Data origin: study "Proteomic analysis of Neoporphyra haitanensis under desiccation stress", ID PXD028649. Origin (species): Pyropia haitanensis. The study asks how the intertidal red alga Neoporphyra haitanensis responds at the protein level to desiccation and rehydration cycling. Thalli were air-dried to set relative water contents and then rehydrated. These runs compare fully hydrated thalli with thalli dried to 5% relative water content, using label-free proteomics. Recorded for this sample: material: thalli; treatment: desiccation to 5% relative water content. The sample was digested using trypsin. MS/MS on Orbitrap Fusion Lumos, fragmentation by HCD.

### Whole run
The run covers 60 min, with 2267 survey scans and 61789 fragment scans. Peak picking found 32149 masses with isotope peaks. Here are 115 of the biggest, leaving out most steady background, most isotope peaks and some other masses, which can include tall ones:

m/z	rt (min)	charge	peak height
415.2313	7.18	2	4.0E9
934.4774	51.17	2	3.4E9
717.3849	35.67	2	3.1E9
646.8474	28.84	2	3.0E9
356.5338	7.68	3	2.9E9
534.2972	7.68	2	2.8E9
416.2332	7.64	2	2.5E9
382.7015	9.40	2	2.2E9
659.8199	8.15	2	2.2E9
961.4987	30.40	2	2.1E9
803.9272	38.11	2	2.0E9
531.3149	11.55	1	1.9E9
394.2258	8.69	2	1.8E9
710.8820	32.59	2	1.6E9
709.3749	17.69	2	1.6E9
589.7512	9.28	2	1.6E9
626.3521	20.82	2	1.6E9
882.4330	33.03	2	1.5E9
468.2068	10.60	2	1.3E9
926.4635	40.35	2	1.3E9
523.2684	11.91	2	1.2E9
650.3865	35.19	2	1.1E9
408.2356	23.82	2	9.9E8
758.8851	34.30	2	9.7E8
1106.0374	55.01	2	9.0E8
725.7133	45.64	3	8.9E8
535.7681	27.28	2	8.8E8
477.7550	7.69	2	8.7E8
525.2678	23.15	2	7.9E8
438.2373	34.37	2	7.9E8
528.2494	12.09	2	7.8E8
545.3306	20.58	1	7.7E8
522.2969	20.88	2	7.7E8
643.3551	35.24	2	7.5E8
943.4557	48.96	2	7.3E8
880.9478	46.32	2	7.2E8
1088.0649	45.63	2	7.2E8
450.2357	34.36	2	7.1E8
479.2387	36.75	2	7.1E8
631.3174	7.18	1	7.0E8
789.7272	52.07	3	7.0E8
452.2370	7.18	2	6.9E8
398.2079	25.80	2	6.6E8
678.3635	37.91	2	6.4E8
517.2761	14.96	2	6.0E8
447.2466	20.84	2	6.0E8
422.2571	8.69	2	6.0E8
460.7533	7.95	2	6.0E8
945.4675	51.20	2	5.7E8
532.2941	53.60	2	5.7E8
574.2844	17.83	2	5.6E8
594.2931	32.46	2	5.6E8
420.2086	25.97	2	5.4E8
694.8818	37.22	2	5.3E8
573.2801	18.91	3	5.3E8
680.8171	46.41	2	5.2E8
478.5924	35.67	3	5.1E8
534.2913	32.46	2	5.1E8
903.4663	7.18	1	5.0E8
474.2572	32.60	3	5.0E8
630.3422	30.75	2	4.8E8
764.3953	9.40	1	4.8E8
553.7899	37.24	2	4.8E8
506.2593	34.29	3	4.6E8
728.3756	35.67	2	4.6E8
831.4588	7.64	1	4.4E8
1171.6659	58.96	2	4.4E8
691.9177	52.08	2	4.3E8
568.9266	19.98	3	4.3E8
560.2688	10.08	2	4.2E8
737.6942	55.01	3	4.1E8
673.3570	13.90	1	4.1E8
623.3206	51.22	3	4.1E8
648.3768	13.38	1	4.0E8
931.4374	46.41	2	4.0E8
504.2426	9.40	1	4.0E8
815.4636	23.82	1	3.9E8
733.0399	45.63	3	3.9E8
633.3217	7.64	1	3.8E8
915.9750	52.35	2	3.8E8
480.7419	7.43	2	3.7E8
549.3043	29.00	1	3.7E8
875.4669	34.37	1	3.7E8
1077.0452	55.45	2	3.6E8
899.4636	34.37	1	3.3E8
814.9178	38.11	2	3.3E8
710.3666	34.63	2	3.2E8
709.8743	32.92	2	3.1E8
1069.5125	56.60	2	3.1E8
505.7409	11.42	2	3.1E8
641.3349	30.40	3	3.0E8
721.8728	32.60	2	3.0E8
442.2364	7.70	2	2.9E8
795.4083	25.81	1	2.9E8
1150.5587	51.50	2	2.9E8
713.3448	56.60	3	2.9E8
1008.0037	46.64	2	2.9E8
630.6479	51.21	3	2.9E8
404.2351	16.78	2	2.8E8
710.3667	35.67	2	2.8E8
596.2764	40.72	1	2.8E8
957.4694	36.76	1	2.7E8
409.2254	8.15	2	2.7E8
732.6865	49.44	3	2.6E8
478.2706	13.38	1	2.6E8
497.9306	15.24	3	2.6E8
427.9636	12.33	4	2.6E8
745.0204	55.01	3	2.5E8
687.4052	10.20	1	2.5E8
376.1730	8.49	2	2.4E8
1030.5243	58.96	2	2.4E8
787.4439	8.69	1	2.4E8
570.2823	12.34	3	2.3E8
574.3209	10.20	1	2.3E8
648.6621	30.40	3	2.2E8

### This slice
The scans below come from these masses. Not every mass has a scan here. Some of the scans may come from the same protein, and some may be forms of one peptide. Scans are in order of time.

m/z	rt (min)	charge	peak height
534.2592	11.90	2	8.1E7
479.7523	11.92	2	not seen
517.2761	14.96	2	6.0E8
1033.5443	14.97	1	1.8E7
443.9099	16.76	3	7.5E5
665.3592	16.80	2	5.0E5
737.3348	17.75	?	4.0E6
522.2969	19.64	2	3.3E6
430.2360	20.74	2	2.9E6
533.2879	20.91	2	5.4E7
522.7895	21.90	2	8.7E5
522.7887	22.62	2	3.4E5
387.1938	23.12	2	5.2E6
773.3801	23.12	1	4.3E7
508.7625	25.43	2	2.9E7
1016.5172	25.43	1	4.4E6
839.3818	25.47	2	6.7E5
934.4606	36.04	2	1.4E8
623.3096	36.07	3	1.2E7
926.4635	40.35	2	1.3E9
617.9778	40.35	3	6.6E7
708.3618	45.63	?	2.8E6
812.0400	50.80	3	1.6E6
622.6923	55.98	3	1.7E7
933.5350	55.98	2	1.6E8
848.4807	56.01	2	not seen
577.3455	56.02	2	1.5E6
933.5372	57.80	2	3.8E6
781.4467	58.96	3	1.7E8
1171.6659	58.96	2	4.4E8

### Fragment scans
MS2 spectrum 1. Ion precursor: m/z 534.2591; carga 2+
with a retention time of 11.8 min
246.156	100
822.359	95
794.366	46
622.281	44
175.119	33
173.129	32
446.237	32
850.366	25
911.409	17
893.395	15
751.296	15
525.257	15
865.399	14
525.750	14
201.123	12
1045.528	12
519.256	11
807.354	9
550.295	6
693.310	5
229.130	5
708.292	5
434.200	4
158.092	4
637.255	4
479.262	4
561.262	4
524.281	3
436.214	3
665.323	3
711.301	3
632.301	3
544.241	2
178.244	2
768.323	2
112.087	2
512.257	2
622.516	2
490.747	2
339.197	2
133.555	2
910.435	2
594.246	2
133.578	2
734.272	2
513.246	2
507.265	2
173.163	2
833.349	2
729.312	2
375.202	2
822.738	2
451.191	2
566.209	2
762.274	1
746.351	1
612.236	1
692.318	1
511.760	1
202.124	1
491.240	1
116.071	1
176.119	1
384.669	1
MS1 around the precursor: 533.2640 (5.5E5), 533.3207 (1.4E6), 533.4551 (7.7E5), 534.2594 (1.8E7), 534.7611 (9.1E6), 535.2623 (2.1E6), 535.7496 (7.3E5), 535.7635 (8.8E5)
Interpreted peaks: nothing assigned
Matches: no reliable match

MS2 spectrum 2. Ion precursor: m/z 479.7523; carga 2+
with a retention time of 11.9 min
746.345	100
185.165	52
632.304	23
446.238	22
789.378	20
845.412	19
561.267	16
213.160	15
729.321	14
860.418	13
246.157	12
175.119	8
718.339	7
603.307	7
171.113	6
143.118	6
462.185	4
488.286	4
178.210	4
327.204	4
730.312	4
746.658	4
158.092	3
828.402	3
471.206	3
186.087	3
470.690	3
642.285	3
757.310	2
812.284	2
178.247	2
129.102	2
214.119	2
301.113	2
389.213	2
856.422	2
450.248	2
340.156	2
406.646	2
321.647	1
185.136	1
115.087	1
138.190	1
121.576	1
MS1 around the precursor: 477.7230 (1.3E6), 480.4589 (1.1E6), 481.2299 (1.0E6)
Interpreted peaks: y1-NH3 (158.092); y1 (175.119); a2 (185.165); internal NA (186.087); b2 (213.160); internal VN (214.119); y2 (246.157); internal NAD (301.113); b3 (327.204); y4 (446.238); y5 (561.267); y6 (632.304); y7-NH3 (729.321); y7 (746.345); y8 (845.412)
Matches:
  IVNADAEAR [high]
Source protein: Allophycocyanin alpha chain (apcA, P59856, Pyropia yezoensis)

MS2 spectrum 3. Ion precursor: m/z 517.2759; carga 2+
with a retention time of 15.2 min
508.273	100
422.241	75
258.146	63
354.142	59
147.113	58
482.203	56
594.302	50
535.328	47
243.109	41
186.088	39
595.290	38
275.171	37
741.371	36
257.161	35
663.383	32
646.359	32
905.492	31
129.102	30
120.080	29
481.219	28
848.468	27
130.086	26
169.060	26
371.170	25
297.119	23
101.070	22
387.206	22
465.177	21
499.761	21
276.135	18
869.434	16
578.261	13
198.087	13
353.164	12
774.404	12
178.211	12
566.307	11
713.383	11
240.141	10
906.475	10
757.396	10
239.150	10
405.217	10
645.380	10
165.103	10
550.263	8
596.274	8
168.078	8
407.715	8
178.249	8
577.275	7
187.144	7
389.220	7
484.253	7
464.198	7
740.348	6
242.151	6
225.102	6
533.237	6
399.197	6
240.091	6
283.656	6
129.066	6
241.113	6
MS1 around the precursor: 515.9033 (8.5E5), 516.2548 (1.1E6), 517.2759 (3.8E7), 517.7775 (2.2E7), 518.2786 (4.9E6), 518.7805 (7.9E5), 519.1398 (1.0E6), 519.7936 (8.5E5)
Interpreted peaks: a1 (101.070); Imm-F (120.080); y1-H2O (129.102); y1-NH3 (130.086); y1 (147.113); b2-H2O (168.078); b2-NH3 (169.060); b2 (186.088); b3-H2O (225.102); internal QL (242.151); b3 (243.109); y2-H2O (257.161); y2-NH3 (258.146); y2 (275.171); internal FQ (276.135); b4-NH3 (354.142); b4 (371.170); internal QLF (389.220); y3-NH3 (405.217); y3 (422.241); b5-H2O (481.219); b5-NH3 (482.203); precursor-H2O++ (508.273); y4 (535.328); b6-H2O (594.302); b6-NH3 (595.290); y5-NH3 (646.359); y5 (663.383); b7-H2O (741.371); y6-NH3 (774.404); y7 (848.468); b8-H2O (869.434); y8 (905.492)
Matches:
  QGGQQLFQK [high]
Source protein: Allophycocyanin alpha chain (apcA, P59856, Pyropia yezoensis)

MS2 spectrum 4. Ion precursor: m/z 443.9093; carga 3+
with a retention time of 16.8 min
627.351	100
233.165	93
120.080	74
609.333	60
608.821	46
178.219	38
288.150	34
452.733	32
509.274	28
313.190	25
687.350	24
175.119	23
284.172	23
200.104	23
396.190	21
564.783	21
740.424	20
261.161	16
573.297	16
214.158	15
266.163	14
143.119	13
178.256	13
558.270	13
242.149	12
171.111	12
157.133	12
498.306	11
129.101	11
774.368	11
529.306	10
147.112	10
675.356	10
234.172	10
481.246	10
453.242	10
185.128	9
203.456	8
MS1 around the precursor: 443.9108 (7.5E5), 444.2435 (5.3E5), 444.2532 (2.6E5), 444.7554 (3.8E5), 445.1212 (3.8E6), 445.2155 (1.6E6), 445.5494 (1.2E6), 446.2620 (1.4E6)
Interpreted peaks: a2 (157.133); y1 (175.119); b2 (185.128); y4++ (288.150); b3 (313.190); y6++ (396.190); y7++ (452.733); y8++ (509.274); y4-NH3 (558.270); y9-NH3++ (564.783); y9++ (573.297); y10++ (608.821)
Matches:
  IAQILTDN(deam)RER [fairly high]
Source protein: Allophycocyanin alpha chain (apcA, P59856, Pyropia yezoensis)

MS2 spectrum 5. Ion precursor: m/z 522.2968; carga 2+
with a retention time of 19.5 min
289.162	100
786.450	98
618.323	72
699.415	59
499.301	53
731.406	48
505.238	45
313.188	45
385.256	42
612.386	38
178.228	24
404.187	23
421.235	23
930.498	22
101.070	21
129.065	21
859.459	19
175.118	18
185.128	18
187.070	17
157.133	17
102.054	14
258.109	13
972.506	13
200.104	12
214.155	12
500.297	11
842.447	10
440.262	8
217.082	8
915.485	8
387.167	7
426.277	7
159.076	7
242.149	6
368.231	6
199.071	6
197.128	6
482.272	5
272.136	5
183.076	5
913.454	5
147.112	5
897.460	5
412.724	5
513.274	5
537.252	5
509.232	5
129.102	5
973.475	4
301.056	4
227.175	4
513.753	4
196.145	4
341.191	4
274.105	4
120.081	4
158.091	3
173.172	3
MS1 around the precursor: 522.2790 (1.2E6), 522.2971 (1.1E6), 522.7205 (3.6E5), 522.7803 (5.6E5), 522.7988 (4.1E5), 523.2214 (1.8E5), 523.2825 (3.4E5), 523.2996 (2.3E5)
Compared with scan 4, this peptide measures about 286.13 Da lighter. Shared peaks include scan 4's b2, b3 and y1.
Interpreted peaks: Imm-Q (101.070); a2 (157.133); y1-NH3 (158.091); y1 (175.118); b2 (185.128); internal TD-H2O (199.071); internal AQ (200.104); internal QI-CO (214.155); internal TD (217.082); internal IL (227.175); internal QI (242.149); y2-NH3 (272.136); y2 (289.162); b3 (313.188); y3-NH3 (387.167); y3 (404.187); y7-H2O++ (421.235); b4 (426.277); y4 (505.238); y5 (618.323); y6 (731.406); y7-NH3 (842.447); y7 (859.459); y8 (930.498)
Matches:
  IAQILTDNR [high]
Source protein: Allophycocyanin alpha chain (apcA, P59856, Pyropia yezoensis)
Probably mixed in: AGESSINPLR, charge 2, m/z 522.28; its peaks: b2 (129.065); b3 (258.109); y3 (385.256); y4 (499.301); y5 (612.386); y6 (699.415); y7 (786.450); y8 (915.485); y9 (972.506)

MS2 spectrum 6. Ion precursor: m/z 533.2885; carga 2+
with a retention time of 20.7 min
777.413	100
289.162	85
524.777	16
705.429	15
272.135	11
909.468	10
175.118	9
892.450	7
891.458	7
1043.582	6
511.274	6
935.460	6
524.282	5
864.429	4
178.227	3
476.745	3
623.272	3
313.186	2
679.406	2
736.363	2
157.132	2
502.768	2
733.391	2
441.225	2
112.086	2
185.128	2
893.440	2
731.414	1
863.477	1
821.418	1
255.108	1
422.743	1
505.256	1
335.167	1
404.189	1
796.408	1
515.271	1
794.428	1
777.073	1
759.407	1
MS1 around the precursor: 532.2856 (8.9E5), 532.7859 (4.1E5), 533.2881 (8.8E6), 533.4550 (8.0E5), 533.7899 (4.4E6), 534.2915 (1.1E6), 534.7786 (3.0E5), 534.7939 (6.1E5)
Interpreted peaks: nothing assigned
Matches: unidentified

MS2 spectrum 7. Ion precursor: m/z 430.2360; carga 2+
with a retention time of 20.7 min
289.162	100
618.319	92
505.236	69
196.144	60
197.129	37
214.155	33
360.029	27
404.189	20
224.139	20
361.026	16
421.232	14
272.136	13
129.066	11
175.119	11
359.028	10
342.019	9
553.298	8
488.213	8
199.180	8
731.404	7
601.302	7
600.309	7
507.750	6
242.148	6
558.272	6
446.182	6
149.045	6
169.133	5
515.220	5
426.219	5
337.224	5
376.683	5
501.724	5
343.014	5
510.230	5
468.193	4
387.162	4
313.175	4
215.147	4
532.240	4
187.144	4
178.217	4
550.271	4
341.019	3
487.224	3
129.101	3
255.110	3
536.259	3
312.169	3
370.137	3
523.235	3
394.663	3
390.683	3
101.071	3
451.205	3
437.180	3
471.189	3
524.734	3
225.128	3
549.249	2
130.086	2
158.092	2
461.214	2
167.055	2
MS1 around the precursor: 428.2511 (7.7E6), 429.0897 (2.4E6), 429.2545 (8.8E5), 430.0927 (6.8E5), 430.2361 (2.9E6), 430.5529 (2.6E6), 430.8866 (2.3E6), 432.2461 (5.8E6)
Relative to scan 5, the neutral mass is about 184.12 Da lighter. Shared peaks include scan 5's y1, y2, y3, y4, y5 and y6. Shifted by that mass: scan 5's b4 to 242.148 (b2 here).
Interpreted peaks: a1 (101.071); y1-NH3 (158.092); y1 (175.119); a2 (214.155); b2-H2O (224.139); b2 (242.148); y2-NH3 (272.136); y2 (289.162); b3-H2O (337.224); y3-NH3 (387.162); y3 (404.189); precursor-H2O++ (421.232); y4-H2O (487.224); y4-NH3 (488.213); y4 (505.236); b5-H2O (553.298); y5-H2O (600.309); y5 (618.319); y6 (731.404)
Matches:
  QILTDNR [high]
Source protein: Allophycocyanin alpha chain (apcA, P59856, Pyropia yezoensis)

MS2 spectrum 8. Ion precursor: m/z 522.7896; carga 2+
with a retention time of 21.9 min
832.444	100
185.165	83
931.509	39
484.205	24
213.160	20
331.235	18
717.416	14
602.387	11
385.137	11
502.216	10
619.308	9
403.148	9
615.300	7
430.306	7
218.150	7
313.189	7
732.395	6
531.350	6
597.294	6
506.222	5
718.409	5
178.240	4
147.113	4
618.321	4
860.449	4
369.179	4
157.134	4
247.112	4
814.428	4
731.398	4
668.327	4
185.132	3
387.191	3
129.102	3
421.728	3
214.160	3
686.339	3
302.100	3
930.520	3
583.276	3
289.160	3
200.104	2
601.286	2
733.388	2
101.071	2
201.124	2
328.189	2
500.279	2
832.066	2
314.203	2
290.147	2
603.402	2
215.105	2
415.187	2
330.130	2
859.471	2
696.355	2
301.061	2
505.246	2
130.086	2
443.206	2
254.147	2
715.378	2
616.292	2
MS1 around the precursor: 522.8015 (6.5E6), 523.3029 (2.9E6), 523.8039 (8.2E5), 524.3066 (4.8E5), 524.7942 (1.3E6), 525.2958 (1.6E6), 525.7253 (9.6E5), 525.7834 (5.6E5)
Compared with scan 5, the neutral mass is about 0.99 Da heavier. Recurring here: that scan's b2 and b3. Shifted by that mass: that scan's y2 to 290.147, y4 to 506.222, y5 to 619.308, y6 to 732.395, y7 to 860.449.
Interpreted peaks: Imm-Q (101.071); a2 (157.134); b2 (185.132); y2 (290.147); b3 (313.189); y7-H2O++ (421.728); y4 (506.222); y5 (619.308); y6 (732.395); y7 (860.449)
Matches:
  IAQILTDN(deam)R [low]
Source protein: Allophycocyanin alpha chain (apcA, P59856, Pyropia yezoensis), if the peptide is right

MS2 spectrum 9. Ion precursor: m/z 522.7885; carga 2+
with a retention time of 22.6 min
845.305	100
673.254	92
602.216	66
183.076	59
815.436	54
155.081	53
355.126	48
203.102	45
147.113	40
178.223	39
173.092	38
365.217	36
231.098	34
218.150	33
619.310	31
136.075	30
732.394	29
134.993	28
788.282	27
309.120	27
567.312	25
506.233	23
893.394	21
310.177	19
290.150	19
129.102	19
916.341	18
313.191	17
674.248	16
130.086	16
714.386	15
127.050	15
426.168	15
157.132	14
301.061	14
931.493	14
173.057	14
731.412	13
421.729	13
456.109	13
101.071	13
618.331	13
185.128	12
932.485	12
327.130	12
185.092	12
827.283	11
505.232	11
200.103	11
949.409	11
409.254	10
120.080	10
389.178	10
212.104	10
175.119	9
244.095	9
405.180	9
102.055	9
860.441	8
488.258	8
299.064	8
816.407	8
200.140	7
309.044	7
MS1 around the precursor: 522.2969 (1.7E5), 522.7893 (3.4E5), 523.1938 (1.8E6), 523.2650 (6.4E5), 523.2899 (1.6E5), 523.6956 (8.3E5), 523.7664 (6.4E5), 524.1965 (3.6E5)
Relative to scan 5, this peptide measures about 0.98 Da heavier. Recurring here: scan 5's b2, b3 and y1. Moved by the same mass: that scan's y2 to 290.150, y3 to 405.180, y4 to 506.233, y5 to 619.310, y6 to 732.394.
Interpreted peaks: Imm-Q (101.071); a2 (157.132); y1 (175.119); b2 (185.128); y2 (290.150); b3 (313.191); y3 (405.180); b4-NH3 (409.254); y7-H2O++ (421.729); y4 (506.233); y5 (619.310); y6-H2O (714.386); y6 (732.394); y7 (860.441); y8 (931.493)
Matches:
  IAQILTDN(deam)R [fairly high]
Source protein: Allophycocyanin alpha chain (apcA, P59856, Pyropia yezoensis)

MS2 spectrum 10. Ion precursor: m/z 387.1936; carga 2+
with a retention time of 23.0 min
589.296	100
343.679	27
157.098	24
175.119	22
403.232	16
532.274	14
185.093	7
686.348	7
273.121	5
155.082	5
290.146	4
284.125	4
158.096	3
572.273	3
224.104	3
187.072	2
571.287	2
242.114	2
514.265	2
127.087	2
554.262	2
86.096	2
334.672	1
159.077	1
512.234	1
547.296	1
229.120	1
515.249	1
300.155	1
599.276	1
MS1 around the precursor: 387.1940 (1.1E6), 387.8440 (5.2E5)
Interpreted peaks: Imm-L/I (86.096); internal PG-CO (127.087); internal PG (155.082); a2 (157.098); y1-NH3 (158.096); internal GE-CO (159.077); y1 (175.119); b2 (185.093); internal GE (187.072); b3-H2O (224.104); internal LD (229.120); b3 (242.114); y2-NH3 (273.121); internal PGE (284.125); y2 (290.146); internal GEL (300.155); y6-H2O++ (334.672); y6++ (343.679); y3 (403.232); internal PGELD (512.234); y4-H2O (514.265); y4-NH3 (515.249); y4 (532.274); y5-H2O (571.287); y5-NH3 (572.273); y5 (589.296); y6 (686.348)
Matches:
  SPGELDR [high]
Source protein: Allophycocyanin alpha chain (apcA, P59856, Pyropia yezoensis)

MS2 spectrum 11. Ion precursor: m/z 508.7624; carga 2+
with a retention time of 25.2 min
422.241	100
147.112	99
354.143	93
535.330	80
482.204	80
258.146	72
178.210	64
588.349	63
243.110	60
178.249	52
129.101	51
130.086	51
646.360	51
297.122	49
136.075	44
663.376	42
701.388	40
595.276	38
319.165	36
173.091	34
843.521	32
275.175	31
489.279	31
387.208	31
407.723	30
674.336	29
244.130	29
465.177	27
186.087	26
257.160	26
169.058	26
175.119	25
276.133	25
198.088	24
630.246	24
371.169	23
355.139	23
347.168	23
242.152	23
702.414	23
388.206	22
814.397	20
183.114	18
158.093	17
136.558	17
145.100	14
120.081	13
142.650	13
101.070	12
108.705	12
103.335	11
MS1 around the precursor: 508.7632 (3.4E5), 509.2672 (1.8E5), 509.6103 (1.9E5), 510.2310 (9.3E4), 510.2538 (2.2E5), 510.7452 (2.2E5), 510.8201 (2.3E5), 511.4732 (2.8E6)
Against scan 3, the neutral mass is about 17.03 Da lighter. Shared peaks include scan 3's y1, y2, y3, y4 and y5. Shifted by that mass: that scan's b2 to 169.058, b4 to 354.143.
Interpreted peaks: Imm-Q (101.070); Imm-F (120.081); y1-H2O (129.101); y1-NH3 (130.086); y1 (147.112); internal GQ-CO (158.093); b2 (169.058); internal GQ (186.087); a3 (198.088); internal QL (242.152); internal GGQ (243.110); y2-H2O (257.160); y2-NH3 (258.146); y2 (275.175); b4 (354.143); internal GGQQ (371.169); y3 (422.241); b5-NH3 (465.177); b5 (482.204); y4 (535.330); b6 (595.276); y5-NH3 (646.360); y5 (663.376)
Matches:
  (pyro)-QGGQQLFQK [high]
Source protein: Allophycocyanin alpha chain (apcA, P59856, Pyropia yezoensis)

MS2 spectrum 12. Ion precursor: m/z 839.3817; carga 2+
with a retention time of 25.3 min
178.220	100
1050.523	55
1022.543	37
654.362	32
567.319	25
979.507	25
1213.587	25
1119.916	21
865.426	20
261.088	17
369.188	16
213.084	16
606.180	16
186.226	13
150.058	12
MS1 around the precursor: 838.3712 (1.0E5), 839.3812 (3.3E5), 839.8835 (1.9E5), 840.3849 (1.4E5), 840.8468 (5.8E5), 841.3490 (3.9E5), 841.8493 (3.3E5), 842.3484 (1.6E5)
Interpreted peaks: y1 (150.058); y2-H2O (261.088); b3 (369.188); b5 (567.319); b6 (654.362); b10 (979.507); a11 (1022.543); b11 (1050.523); b12 (1213.587)
Matches:
  RPDVVSPGGNAYGEEM [fairly high]
Source protein: Allophycocyanin alpha chain (apcA, P59856, Pyropia yezoensis)

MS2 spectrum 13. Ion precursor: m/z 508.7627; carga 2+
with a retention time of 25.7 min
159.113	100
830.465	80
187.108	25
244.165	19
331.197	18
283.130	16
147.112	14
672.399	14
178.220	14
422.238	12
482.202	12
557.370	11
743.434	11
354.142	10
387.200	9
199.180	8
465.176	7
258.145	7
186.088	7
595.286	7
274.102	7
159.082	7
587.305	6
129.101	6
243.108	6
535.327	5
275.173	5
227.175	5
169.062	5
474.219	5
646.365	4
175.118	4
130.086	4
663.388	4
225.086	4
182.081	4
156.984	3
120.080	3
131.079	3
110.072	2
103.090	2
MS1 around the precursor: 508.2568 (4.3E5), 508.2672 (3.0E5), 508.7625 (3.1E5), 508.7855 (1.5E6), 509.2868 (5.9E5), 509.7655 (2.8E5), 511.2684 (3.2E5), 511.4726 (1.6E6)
The same precursor as scan 11. The peaks in common include scan 11's b4, b5, b6, y1, y2, y3, y4 and y5.
Interpreted peaks: Imm-F (120.080); y1-NH3 (130.086); y1 (147.112); b2 (169.062); internal GGQ (243.108); y2-NH3 (258.145); y2 (275.173); b4 (354.142); y3 (422.238); b5-NH3 (465.176); b5 (482.202); y4 (535.327); b6 (595.286); y5-NH3 (646.365); y5 (663.388)
Matches:
  (pyro)-QGGQQLFQK [high]
Source protein: Allophycocyanin alpha chain (apcA, P59856, Pyropia yezoensis)
Probably mixed in: SVSADILSPK, charge 2, m/z 508.79; its peaks: b2 (187.108); y2 (244.165); y3 (331.197); y5 (557.370); y6 (672.399); y7 (743.434); y8 (830.465)

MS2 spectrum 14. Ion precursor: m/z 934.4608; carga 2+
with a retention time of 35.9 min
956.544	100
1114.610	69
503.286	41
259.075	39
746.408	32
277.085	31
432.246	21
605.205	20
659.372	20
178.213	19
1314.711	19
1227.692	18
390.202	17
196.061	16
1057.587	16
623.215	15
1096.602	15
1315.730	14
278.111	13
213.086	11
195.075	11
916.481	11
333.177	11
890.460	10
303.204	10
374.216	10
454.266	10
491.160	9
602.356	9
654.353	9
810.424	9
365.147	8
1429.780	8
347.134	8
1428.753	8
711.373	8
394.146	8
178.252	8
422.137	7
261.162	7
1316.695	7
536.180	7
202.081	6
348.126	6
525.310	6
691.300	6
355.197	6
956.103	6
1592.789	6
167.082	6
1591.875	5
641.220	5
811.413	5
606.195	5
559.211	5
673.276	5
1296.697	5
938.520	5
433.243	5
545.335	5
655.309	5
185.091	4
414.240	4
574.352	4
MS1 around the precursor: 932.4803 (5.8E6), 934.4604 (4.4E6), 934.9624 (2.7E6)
Interpreted peaks: internal NS (202.081); b2-CH4SO (213.086); b2-H2O (259.075); b2 (277.085); internal YN (278.111); y3 (303.204); internal YNS-H2O (347.134); internal PISG (355.197); internal YNS (365.147); y4-H2O (414.240); b3-H2O (422.137); y4 (432.246); internal PISGV (454.266); y5 (503.286); b4-H2O (536.180); y6 (602.356); b5-H2O (623.215); b5 (641.220); y7 (659.372); y8 (746.408); y10-H2O (938.520); y10 (956.544); y11 (1057.587); y12-H2O (1096.602); y12 (1114.610); y13 (1227.692); y14-H2O (1296.697); y14 (1314.711); y15 (1428.753)
Matches:
  EM(ox)YNSLGTPISGVAEGVK [high]
Source protein: Allophycocyanin alpha chain (apcA, P59856, Pyropia yezoensis)

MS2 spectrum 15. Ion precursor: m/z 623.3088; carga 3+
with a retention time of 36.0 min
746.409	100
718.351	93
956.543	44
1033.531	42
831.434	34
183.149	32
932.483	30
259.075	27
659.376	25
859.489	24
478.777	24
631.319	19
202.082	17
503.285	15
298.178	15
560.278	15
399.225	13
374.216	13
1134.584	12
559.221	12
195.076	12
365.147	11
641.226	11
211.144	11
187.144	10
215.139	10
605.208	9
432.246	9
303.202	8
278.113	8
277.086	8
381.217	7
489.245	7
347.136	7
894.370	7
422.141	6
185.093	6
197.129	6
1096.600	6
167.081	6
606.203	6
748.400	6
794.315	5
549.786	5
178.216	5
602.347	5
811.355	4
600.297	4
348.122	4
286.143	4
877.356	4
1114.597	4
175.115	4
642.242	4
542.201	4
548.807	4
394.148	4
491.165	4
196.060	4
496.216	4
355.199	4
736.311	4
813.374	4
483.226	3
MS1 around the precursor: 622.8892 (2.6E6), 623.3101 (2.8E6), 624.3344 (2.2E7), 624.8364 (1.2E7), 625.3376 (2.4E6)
The same neutral mass as scan 14, in a different charge state and at about the same time. Recurring here: scan 14's y3, y4, y5, y6, y7, y8, y10 and y12.
Interpreted peaks: b2-H2O (259.075); b2 (277.086); internal PIS (298.178); y3 (303.202); internal YNS-H2O (347.136); internal PISG (355.199); internal YNS (365.147); internal TPIS (399.225); b3-H2O (422.141); y4 (432.246); y10++ (478.777); y5 (503.285); y12-H2O++ (548.807); y6 (602.347); b5 (641.226); y7 (659.376); b6-H2O (736.311); y8 (746.409); b7-NH3 (794.315); y9 (859.489); b8-H2O (894.370); y10 (956.543); y12-H2O (1096.600); y12 (1114.597)
Matches:
  EM(ox)YNSLGTPISGVAEGVK [high]
Source protein: Allophycocyanin alpha chain (apcA, P59856, Pyropia yezoensis)

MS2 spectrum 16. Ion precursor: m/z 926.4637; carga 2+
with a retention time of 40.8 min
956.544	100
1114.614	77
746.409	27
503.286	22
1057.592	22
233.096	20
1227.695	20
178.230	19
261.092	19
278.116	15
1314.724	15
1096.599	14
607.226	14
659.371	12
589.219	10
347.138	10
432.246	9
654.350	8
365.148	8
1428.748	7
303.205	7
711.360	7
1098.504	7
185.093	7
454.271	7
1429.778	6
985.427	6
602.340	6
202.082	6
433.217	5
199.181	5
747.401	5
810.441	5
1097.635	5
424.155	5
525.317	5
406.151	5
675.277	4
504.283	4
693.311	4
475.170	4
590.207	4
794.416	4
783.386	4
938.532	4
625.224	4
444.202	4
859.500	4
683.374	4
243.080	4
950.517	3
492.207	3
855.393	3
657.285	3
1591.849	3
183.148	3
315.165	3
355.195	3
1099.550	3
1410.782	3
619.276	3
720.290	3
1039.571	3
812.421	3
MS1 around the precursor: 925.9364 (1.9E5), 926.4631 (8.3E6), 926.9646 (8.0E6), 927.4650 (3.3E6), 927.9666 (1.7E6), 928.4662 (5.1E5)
Compared with scan 15, this peptide measures about 15.99 Da lighter. The peaks in common include scan 15's y4, y5, y6, y7, y8, y9, y10 and y12. Shifted by that mass: scan 15's b2 to 261.092, b5 to 625.224.
Interpreted peaks: internal NS (202.082); a2 (233.096); b2-H2O (243.080); b2 (261.092); internal YN (278.116); y3 (303.205); internal NSL (315.165); internal YNS-H2O (347.138); internal YNS (365.148); b3 (424.155); y4 (432.246); internal PISGV (454.271); y5 (503.286); y6 (602.340); b5-H2O (607.226); b5 (625.224); y7 (659.371); b6-H2O (720.290); y8 (746.409); y9 (859.500); y10-H2O (938.532); y10 (956.544); y11-H2O (1039.571); y11 (1057.592); y12-H2O (1096.599); y12 (1114.614); y13 (1227.695); y14 (1314.724); y15-H2O (1410.782); y15 (1428.748); y16 (1591.849)
Matches:
  EMYNSLGTPISGVAEGVK [high]
Source protein: Allophycocyanin alpha chain (apcA, P59856, Pyropia yezoensis)

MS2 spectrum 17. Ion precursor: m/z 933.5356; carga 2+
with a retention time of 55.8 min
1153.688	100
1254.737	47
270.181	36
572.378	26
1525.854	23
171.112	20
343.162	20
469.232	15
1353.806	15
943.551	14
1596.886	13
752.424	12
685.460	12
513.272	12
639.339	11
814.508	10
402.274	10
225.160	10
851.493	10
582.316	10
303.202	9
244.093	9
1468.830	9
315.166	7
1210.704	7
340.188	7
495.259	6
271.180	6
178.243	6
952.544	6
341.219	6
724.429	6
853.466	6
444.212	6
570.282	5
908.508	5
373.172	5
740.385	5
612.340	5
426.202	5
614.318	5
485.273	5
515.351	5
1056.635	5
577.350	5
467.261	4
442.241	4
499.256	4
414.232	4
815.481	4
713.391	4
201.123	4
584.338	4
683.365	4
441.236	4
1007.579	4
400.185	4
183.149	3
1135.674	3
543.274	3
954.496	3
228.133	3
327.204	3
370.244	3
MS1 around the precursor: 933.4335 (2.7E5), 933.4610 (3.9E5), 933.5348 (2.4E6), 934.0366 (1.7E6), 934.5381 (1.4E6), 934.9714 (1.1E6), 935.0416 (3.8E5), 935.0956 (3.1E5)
Interpreted peaks: b2 (171.112); internal VT (201.123); internal VAG (228.133); internal AGD (244.093); b3 (270.181); y3 (303.202); internal GLVG (327.204); internal PIE (340.188); b4 (341.219); internal VAGD (343.162); internal GDVT (373.172); y4 (402.274); internal TPIE (441.236); internal PIEE (469.232); a6 (485.273); b6-H2O (495.259); b6 (513.272); y5 (515.351); y6 (572.378); y11++ (577.350); internal PIEEI (582.316); b7 (612.340); internal PIEEIG (639.339); y7 (685.460); b8 (713.391); y8 (814.508); y9 (943.551); y10 (1056.635); y11-H2O (1135.674); y11 (1153.688); y12 (1254.737); y13 (1353.806); y14 (1468.830); y15 (1525.854); y16 (1596.886)
Matches:
  GIVAGDVTPIEEIGLVGVK [high]
Source protein: Allophycocyanin alpha chain (apcA, P59856, Pyropia yezoensis)

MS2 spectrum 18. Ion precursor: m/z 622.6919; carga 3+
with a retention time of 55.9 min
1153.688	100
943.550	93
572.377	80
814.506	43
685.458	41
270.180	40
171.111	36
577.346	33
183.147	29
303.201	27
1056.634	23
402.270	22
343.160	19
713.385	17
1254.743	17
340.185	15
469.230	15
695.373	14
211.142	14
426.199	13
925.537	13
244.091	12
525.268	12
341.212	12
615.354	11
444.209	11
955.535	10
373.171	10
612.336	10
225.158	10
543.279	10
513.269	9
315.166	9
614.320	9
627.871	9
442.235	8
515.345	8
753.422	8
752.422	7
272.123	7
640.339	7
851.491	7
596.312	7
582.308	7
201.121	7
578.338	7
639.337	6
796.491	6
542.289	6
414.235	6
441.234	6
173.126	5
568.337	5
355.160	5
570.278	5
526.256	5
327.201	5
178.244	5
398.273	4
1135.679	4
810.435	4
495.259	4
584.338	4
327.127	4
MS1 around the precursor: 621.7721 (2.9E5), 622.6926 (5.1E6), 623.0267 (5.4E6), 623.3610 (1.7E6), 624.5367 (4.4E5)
Same neutral mass as scan 17, in a different charge state and at about the same time. Recurring here: scan 17's y6, y7, y8, y9, y10, y11, y11++ and y12.
Interpreted peaks: b2 (171.111); internal VT (201.121); internal AGD (244.091); b3 (270.180); internal GDV (272.123); y3 (303.201); internal GLVG (327.201); internal PIE (340.185); b4 (341.212); internal VAGD (343.160); internal GDVT (373.171); y4 (402.270); internal TPIE (441.234); internal PIEE (469.230); b6-H2O (495.259); b6 (513.269); y5 (515.345); y11-H2O++ (568.337); y6 (572.377); y11++ (577.346); a7 (584.338); b7 (612.336); y12++ (627.871); internal PIEEIG (639.337); y7 (685.458); b8-H2O (695.373); b8 (713.385); y8-H2O (796.491); b9 (810.435); y8 (814.506); y9-H2O (925.537); y9 (943.550); y10 (1056.634); y11-H2O (1135.679); y11 (1153.688); y12 (1254.743)
Matches:
  GIVAGDVTPIEEIGLVGVK [high]
Source protein: Allophycocyanin alpha chain (apcA, P59856, Pyropia yezoensis)

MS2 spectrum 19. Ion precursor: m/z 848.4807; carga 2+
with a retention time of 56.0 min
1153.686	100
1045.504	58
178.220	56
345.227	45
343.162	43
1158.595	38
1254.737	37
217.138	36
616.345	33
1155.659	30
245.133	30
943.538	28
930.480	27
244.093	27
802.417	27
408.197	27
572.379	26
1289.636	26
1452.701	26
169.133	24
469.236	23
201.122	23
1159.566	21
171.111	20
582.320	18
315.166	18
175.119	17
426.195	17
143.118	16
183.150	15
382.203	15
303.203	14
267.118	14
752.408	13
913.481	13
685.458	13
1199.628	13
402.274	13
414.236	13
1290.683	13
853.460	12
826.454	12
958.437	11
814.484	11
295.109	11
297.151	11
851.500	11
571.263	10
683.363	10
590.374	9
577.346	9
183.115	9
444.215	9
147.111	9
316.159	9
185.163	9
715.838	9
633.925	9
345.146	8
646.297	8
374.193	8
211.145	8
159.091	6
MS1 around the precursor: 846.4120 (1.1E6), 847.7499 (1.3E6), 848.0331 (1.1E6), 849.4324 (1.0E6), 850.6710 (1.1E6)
Relative to scan 18, this peptide measures about 170.11 Da lighter. Recurring here: that scan's y3, y4, y6, y7, y9, y11, y11++ and y12. Moved by the same mass: that scan's b6 to 343.162 (b4 here).
Interpreted peaks: a2 (143.118); y1 (147.111); b2 (171.111); internal AGD (244.093); y3 (303.203); a4 (315.166); b4 (343.162); y4 (402.274); y6 (572.379); y11++ (577.346); y7 (685.458); y9 (943.538); y11 (1153.686); y12 (1254.737)
Matches:
  VAGDVTPIEEIGLVGVK [high]
Source protein: Allophycocyanin alpha chain (apcA, P59856, Pyropia yezoensis)

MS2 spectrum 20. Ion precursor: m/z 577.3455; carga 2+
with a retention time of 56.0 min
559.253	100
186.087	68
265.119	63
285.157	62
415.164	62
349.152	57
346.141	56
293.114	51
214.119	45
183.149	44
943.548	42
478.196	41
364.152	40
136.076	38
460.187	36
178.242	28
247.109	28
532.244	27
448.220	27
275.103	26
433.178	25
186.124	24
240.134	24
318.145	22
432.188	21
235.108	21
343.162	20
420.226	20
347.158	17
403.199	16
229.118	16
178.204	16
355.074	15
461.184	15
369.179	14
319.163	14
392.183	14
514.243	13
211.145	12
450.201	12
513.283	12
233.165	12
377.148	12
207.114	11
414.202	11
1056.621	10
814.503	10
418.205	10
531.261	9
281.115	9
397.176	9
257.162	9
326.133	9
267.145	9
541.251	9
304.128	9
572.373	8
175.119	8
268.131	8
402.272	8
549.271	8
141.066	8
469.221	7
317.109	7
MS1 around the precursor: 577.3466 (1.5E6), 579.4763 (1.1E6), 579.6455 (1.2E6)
Against scan 19, this peptide measures about 542.27 Da lighter. Shared peaks include that scan's y4, y6 and y9.
Interpreted peaks: a2 (183.149); b2 (211.145); y4 (402.272); b4 (469.221); y6 (572.373); y8 (814.503); y9 (943.548); y10 (1056.621)
Matches:
  PIEEIGLVGVK [medium]
Source protein: Allophycocyanin alpha chain (apcA, P59856, Pyropia yezoensis), if the peptide is right

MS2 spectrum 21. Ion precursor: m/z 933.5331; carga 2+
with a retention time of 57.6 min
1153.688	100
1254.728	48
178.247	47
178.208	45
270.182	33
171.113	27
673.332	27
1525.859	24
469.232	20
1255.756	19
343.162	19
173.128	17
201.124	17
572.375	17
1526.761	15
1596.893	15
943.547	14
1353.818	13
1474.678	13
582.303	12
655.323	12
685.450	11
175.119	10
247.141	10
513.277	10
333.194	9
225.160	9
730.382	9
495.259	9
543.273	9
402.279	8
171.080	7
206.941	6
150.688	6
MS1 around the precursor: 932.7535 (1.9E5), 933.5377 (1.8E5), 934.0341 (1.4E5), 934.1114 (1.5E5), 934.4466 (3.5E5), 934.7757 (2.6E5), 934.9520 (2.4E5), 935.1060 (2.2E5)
The same neutral mass as scan 18, in a different charge state, but 2 min later. Recurring here: scan 18's b2, b3, y4, y6, y7, y9, y11 and y12.
Interpreted peaks: b2 (171.113); internal VT-CO (173.128); internal VT (201.124); b3 (270.182); internal VAGD (343.162); y4 (402.279); internal PIEE (469.232); b6-H2O (495.259); y6 (572.375); y7 (685.450); y9 (943.547); y11 (1153.688); y12 (1254.728); y13 (1353.818); y15 (1525.859); y16 (1596.893)
Matches:
  GIVAGDVTPIEEIGLVGVK [high]
Source protein: Allophycocyanin alpha chain (apcA, P59856, Pyropia yezoensis)

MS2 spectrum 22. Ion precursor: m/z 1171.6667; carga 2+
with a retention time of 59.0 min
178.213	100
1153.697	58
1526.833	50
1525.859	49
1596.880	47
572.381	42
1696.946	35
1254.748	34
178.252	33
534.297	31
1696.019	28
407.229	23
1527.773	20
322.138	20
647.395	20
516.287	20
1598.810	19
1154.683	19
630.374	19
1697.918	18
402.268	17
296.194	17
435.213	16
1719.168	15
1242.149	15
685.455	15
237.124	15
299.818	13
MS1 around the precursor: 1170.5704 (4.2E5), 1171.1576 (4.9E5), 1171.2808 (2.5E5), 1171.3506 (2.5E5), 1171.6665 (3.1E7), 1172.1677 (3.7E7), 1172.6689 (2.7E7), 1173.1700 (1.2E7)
Against scan 17, this peptide measures about 476.26 Da heavier. The peaks in common include scan 17's y4, y6, y7, y11, y12, y15 and y16.
Interpreted peaks: b3-H2O (296.194); y4 (402.268); b5-H2O (516.287); b5 (534.297); y6 (572.381); y7 (685.455); y11 (1153.697); y12 (1254.748); y15 (1525.859); y16 (1596.880)
Matches:
  LVTYGIVAGDVTPIEEIGLVGVK [fairly high]
Source protein: Allophycocyanin alpha chain (apcA, P59856, Pyropia yezoensis)

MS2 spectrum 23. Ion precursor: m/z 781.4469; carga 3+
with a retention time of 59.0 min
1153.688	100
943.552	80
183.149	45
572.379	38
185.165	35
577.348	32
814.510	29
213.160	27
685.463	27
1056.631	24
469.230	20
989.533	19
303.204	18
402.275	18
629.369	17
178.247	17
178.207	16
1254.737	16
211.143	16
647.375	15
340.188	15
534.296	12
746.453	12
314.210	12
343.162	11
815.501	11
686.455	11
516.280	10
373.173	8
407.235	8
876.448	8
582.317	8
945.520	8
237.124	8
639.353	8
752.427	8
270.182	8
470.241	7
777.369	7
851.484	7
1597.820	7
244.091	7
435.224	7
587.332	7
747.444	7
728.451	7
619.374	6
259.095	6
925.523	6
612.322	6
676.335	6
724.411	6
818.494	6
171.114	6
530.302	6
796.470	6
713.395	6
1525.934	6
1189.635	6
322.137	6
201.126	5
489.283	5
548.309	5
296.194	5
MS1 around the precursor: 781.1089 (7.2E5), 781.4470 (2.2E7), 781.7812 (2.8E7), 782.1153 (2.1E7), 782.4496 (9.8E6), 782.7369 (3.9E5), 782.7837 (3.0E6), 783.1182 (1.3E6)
Same neutral mass as scan 22, at another charge and at about the same time. The peaks in common include scan 22's b5, y4, y6, y7, y11 and y12.
Interpreted peaks: internal GI (171.114); internal PI-CO (183.149); a2 (185.165); internal VT (201.126); internal PI (211.143); b2 (213.160); internal EE (259.095); internal GIV (270.182); b3-H2O (296.194); y3 (303.204); b3 (314.210); internal PIE (340.188); internal VAGD (343.162); internal GDVT (373.173); y4 (402.275); internal TYGI (435.224); internal PIEE (469.230); b5-H2O (516.280); b5 (534.296); y6 (572.379); y11++ (577.348); internal PIEEI (582.317); b6-H2O (629.369); b6 (647.375); y7 (685.463); b7 (746.453); y8 (814.510); y9-H2O (925.523); y9 (943.552); b10 (989.533); y10 (1056.631); y11 (1153.688); b12 (1189.635); y12 (1254.737)
Matches:
  LVTYGIVAGDVTPIEEIGLVGVK [high]
Source protein: Allophycocyanin alpha chain (apcA, P59856, Pyropia yezoensis)

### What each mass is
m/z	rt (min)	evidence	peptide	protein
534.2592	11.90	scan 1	unassigned	-
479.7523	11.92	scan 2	IVNADAEAR	apcA
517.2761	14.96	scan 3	QGGQQLFQK	apcA
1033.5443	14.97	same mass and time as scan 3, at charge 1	QGGQQLFQK	apcA
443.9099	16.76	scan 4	IAQILTDN(deam)RER	apcA
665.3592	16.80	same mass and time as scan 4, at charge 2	IAQILTDN(deam)RER	apcA
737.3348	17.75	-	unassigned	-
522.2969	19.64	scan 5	IAQILTDNR	apcA
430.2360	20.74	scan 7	QILTDNR	apcA
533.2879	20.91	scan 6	unassigned	-
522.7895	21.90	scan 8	IAQILTDN(deam)R (uncertain)	apcA, if the peptide is right
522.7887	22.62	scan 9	IAQILTDN(deam)R	apcA
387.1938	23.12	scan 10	SPGELDR	apcA
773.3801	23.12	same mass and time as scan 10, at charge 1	SPGELDR	apcA
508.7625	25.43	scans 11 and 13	(pyro)-QGGQQLFQK	apcA
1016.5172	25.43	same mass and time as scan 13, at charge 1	(pyro)-QGGQQLFQK	apcA
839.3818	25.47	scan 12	RPDVVSPGGNAYGEEM	apcA
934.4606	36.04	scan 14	EM(ox)YNSLGTPISGVAEGVK	apcA
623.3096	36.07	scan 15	EM(ox)YNSLGTPISGVAEGVK	apcA
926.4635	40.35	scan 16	EMYNSLGTPISGVAEGVK	apcA
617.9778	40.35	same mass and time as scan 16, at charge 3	EMYNSLGTPISGVAEGVK	apcA
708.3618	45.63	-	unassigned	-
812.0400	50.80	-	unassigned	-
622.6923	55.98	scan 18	GIVAGDVTPIEEIGLVGVK	apcA
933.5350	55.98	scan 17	GIVAGDVTPIEEIGLVGVK	apcA
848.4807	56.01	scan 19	VAGDVTPIEEIGLVGVK	apcA
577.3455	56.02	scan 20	PIEEIGLVGVK (uncertain)	apcA, if the peptide is right
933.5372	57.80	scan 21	GIVAGDVTPIEEIGLVGVK	apcA
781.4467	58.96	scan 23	LVTYGIVAGDVTPIEEIGLVGVK	apcA
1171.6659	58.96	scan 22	LVTYGIVAGDVTPIEEIGLVGVK	apcA

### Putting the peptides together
- Scans 2, 3, 4, 5, 7, 9, 10, 11, 12, 13, 14, 15, 16, 17, 18, 19, 21, 22 and 23: 11 peptides of Allophycocyanin alpha chain (apcA, P59856, Pyropia yezoensis). These scans cover residues 8-16, 19-25, 39-49, 53-77 and 91-131 of its 161 residues. Scans 8 and 20 may belong here too.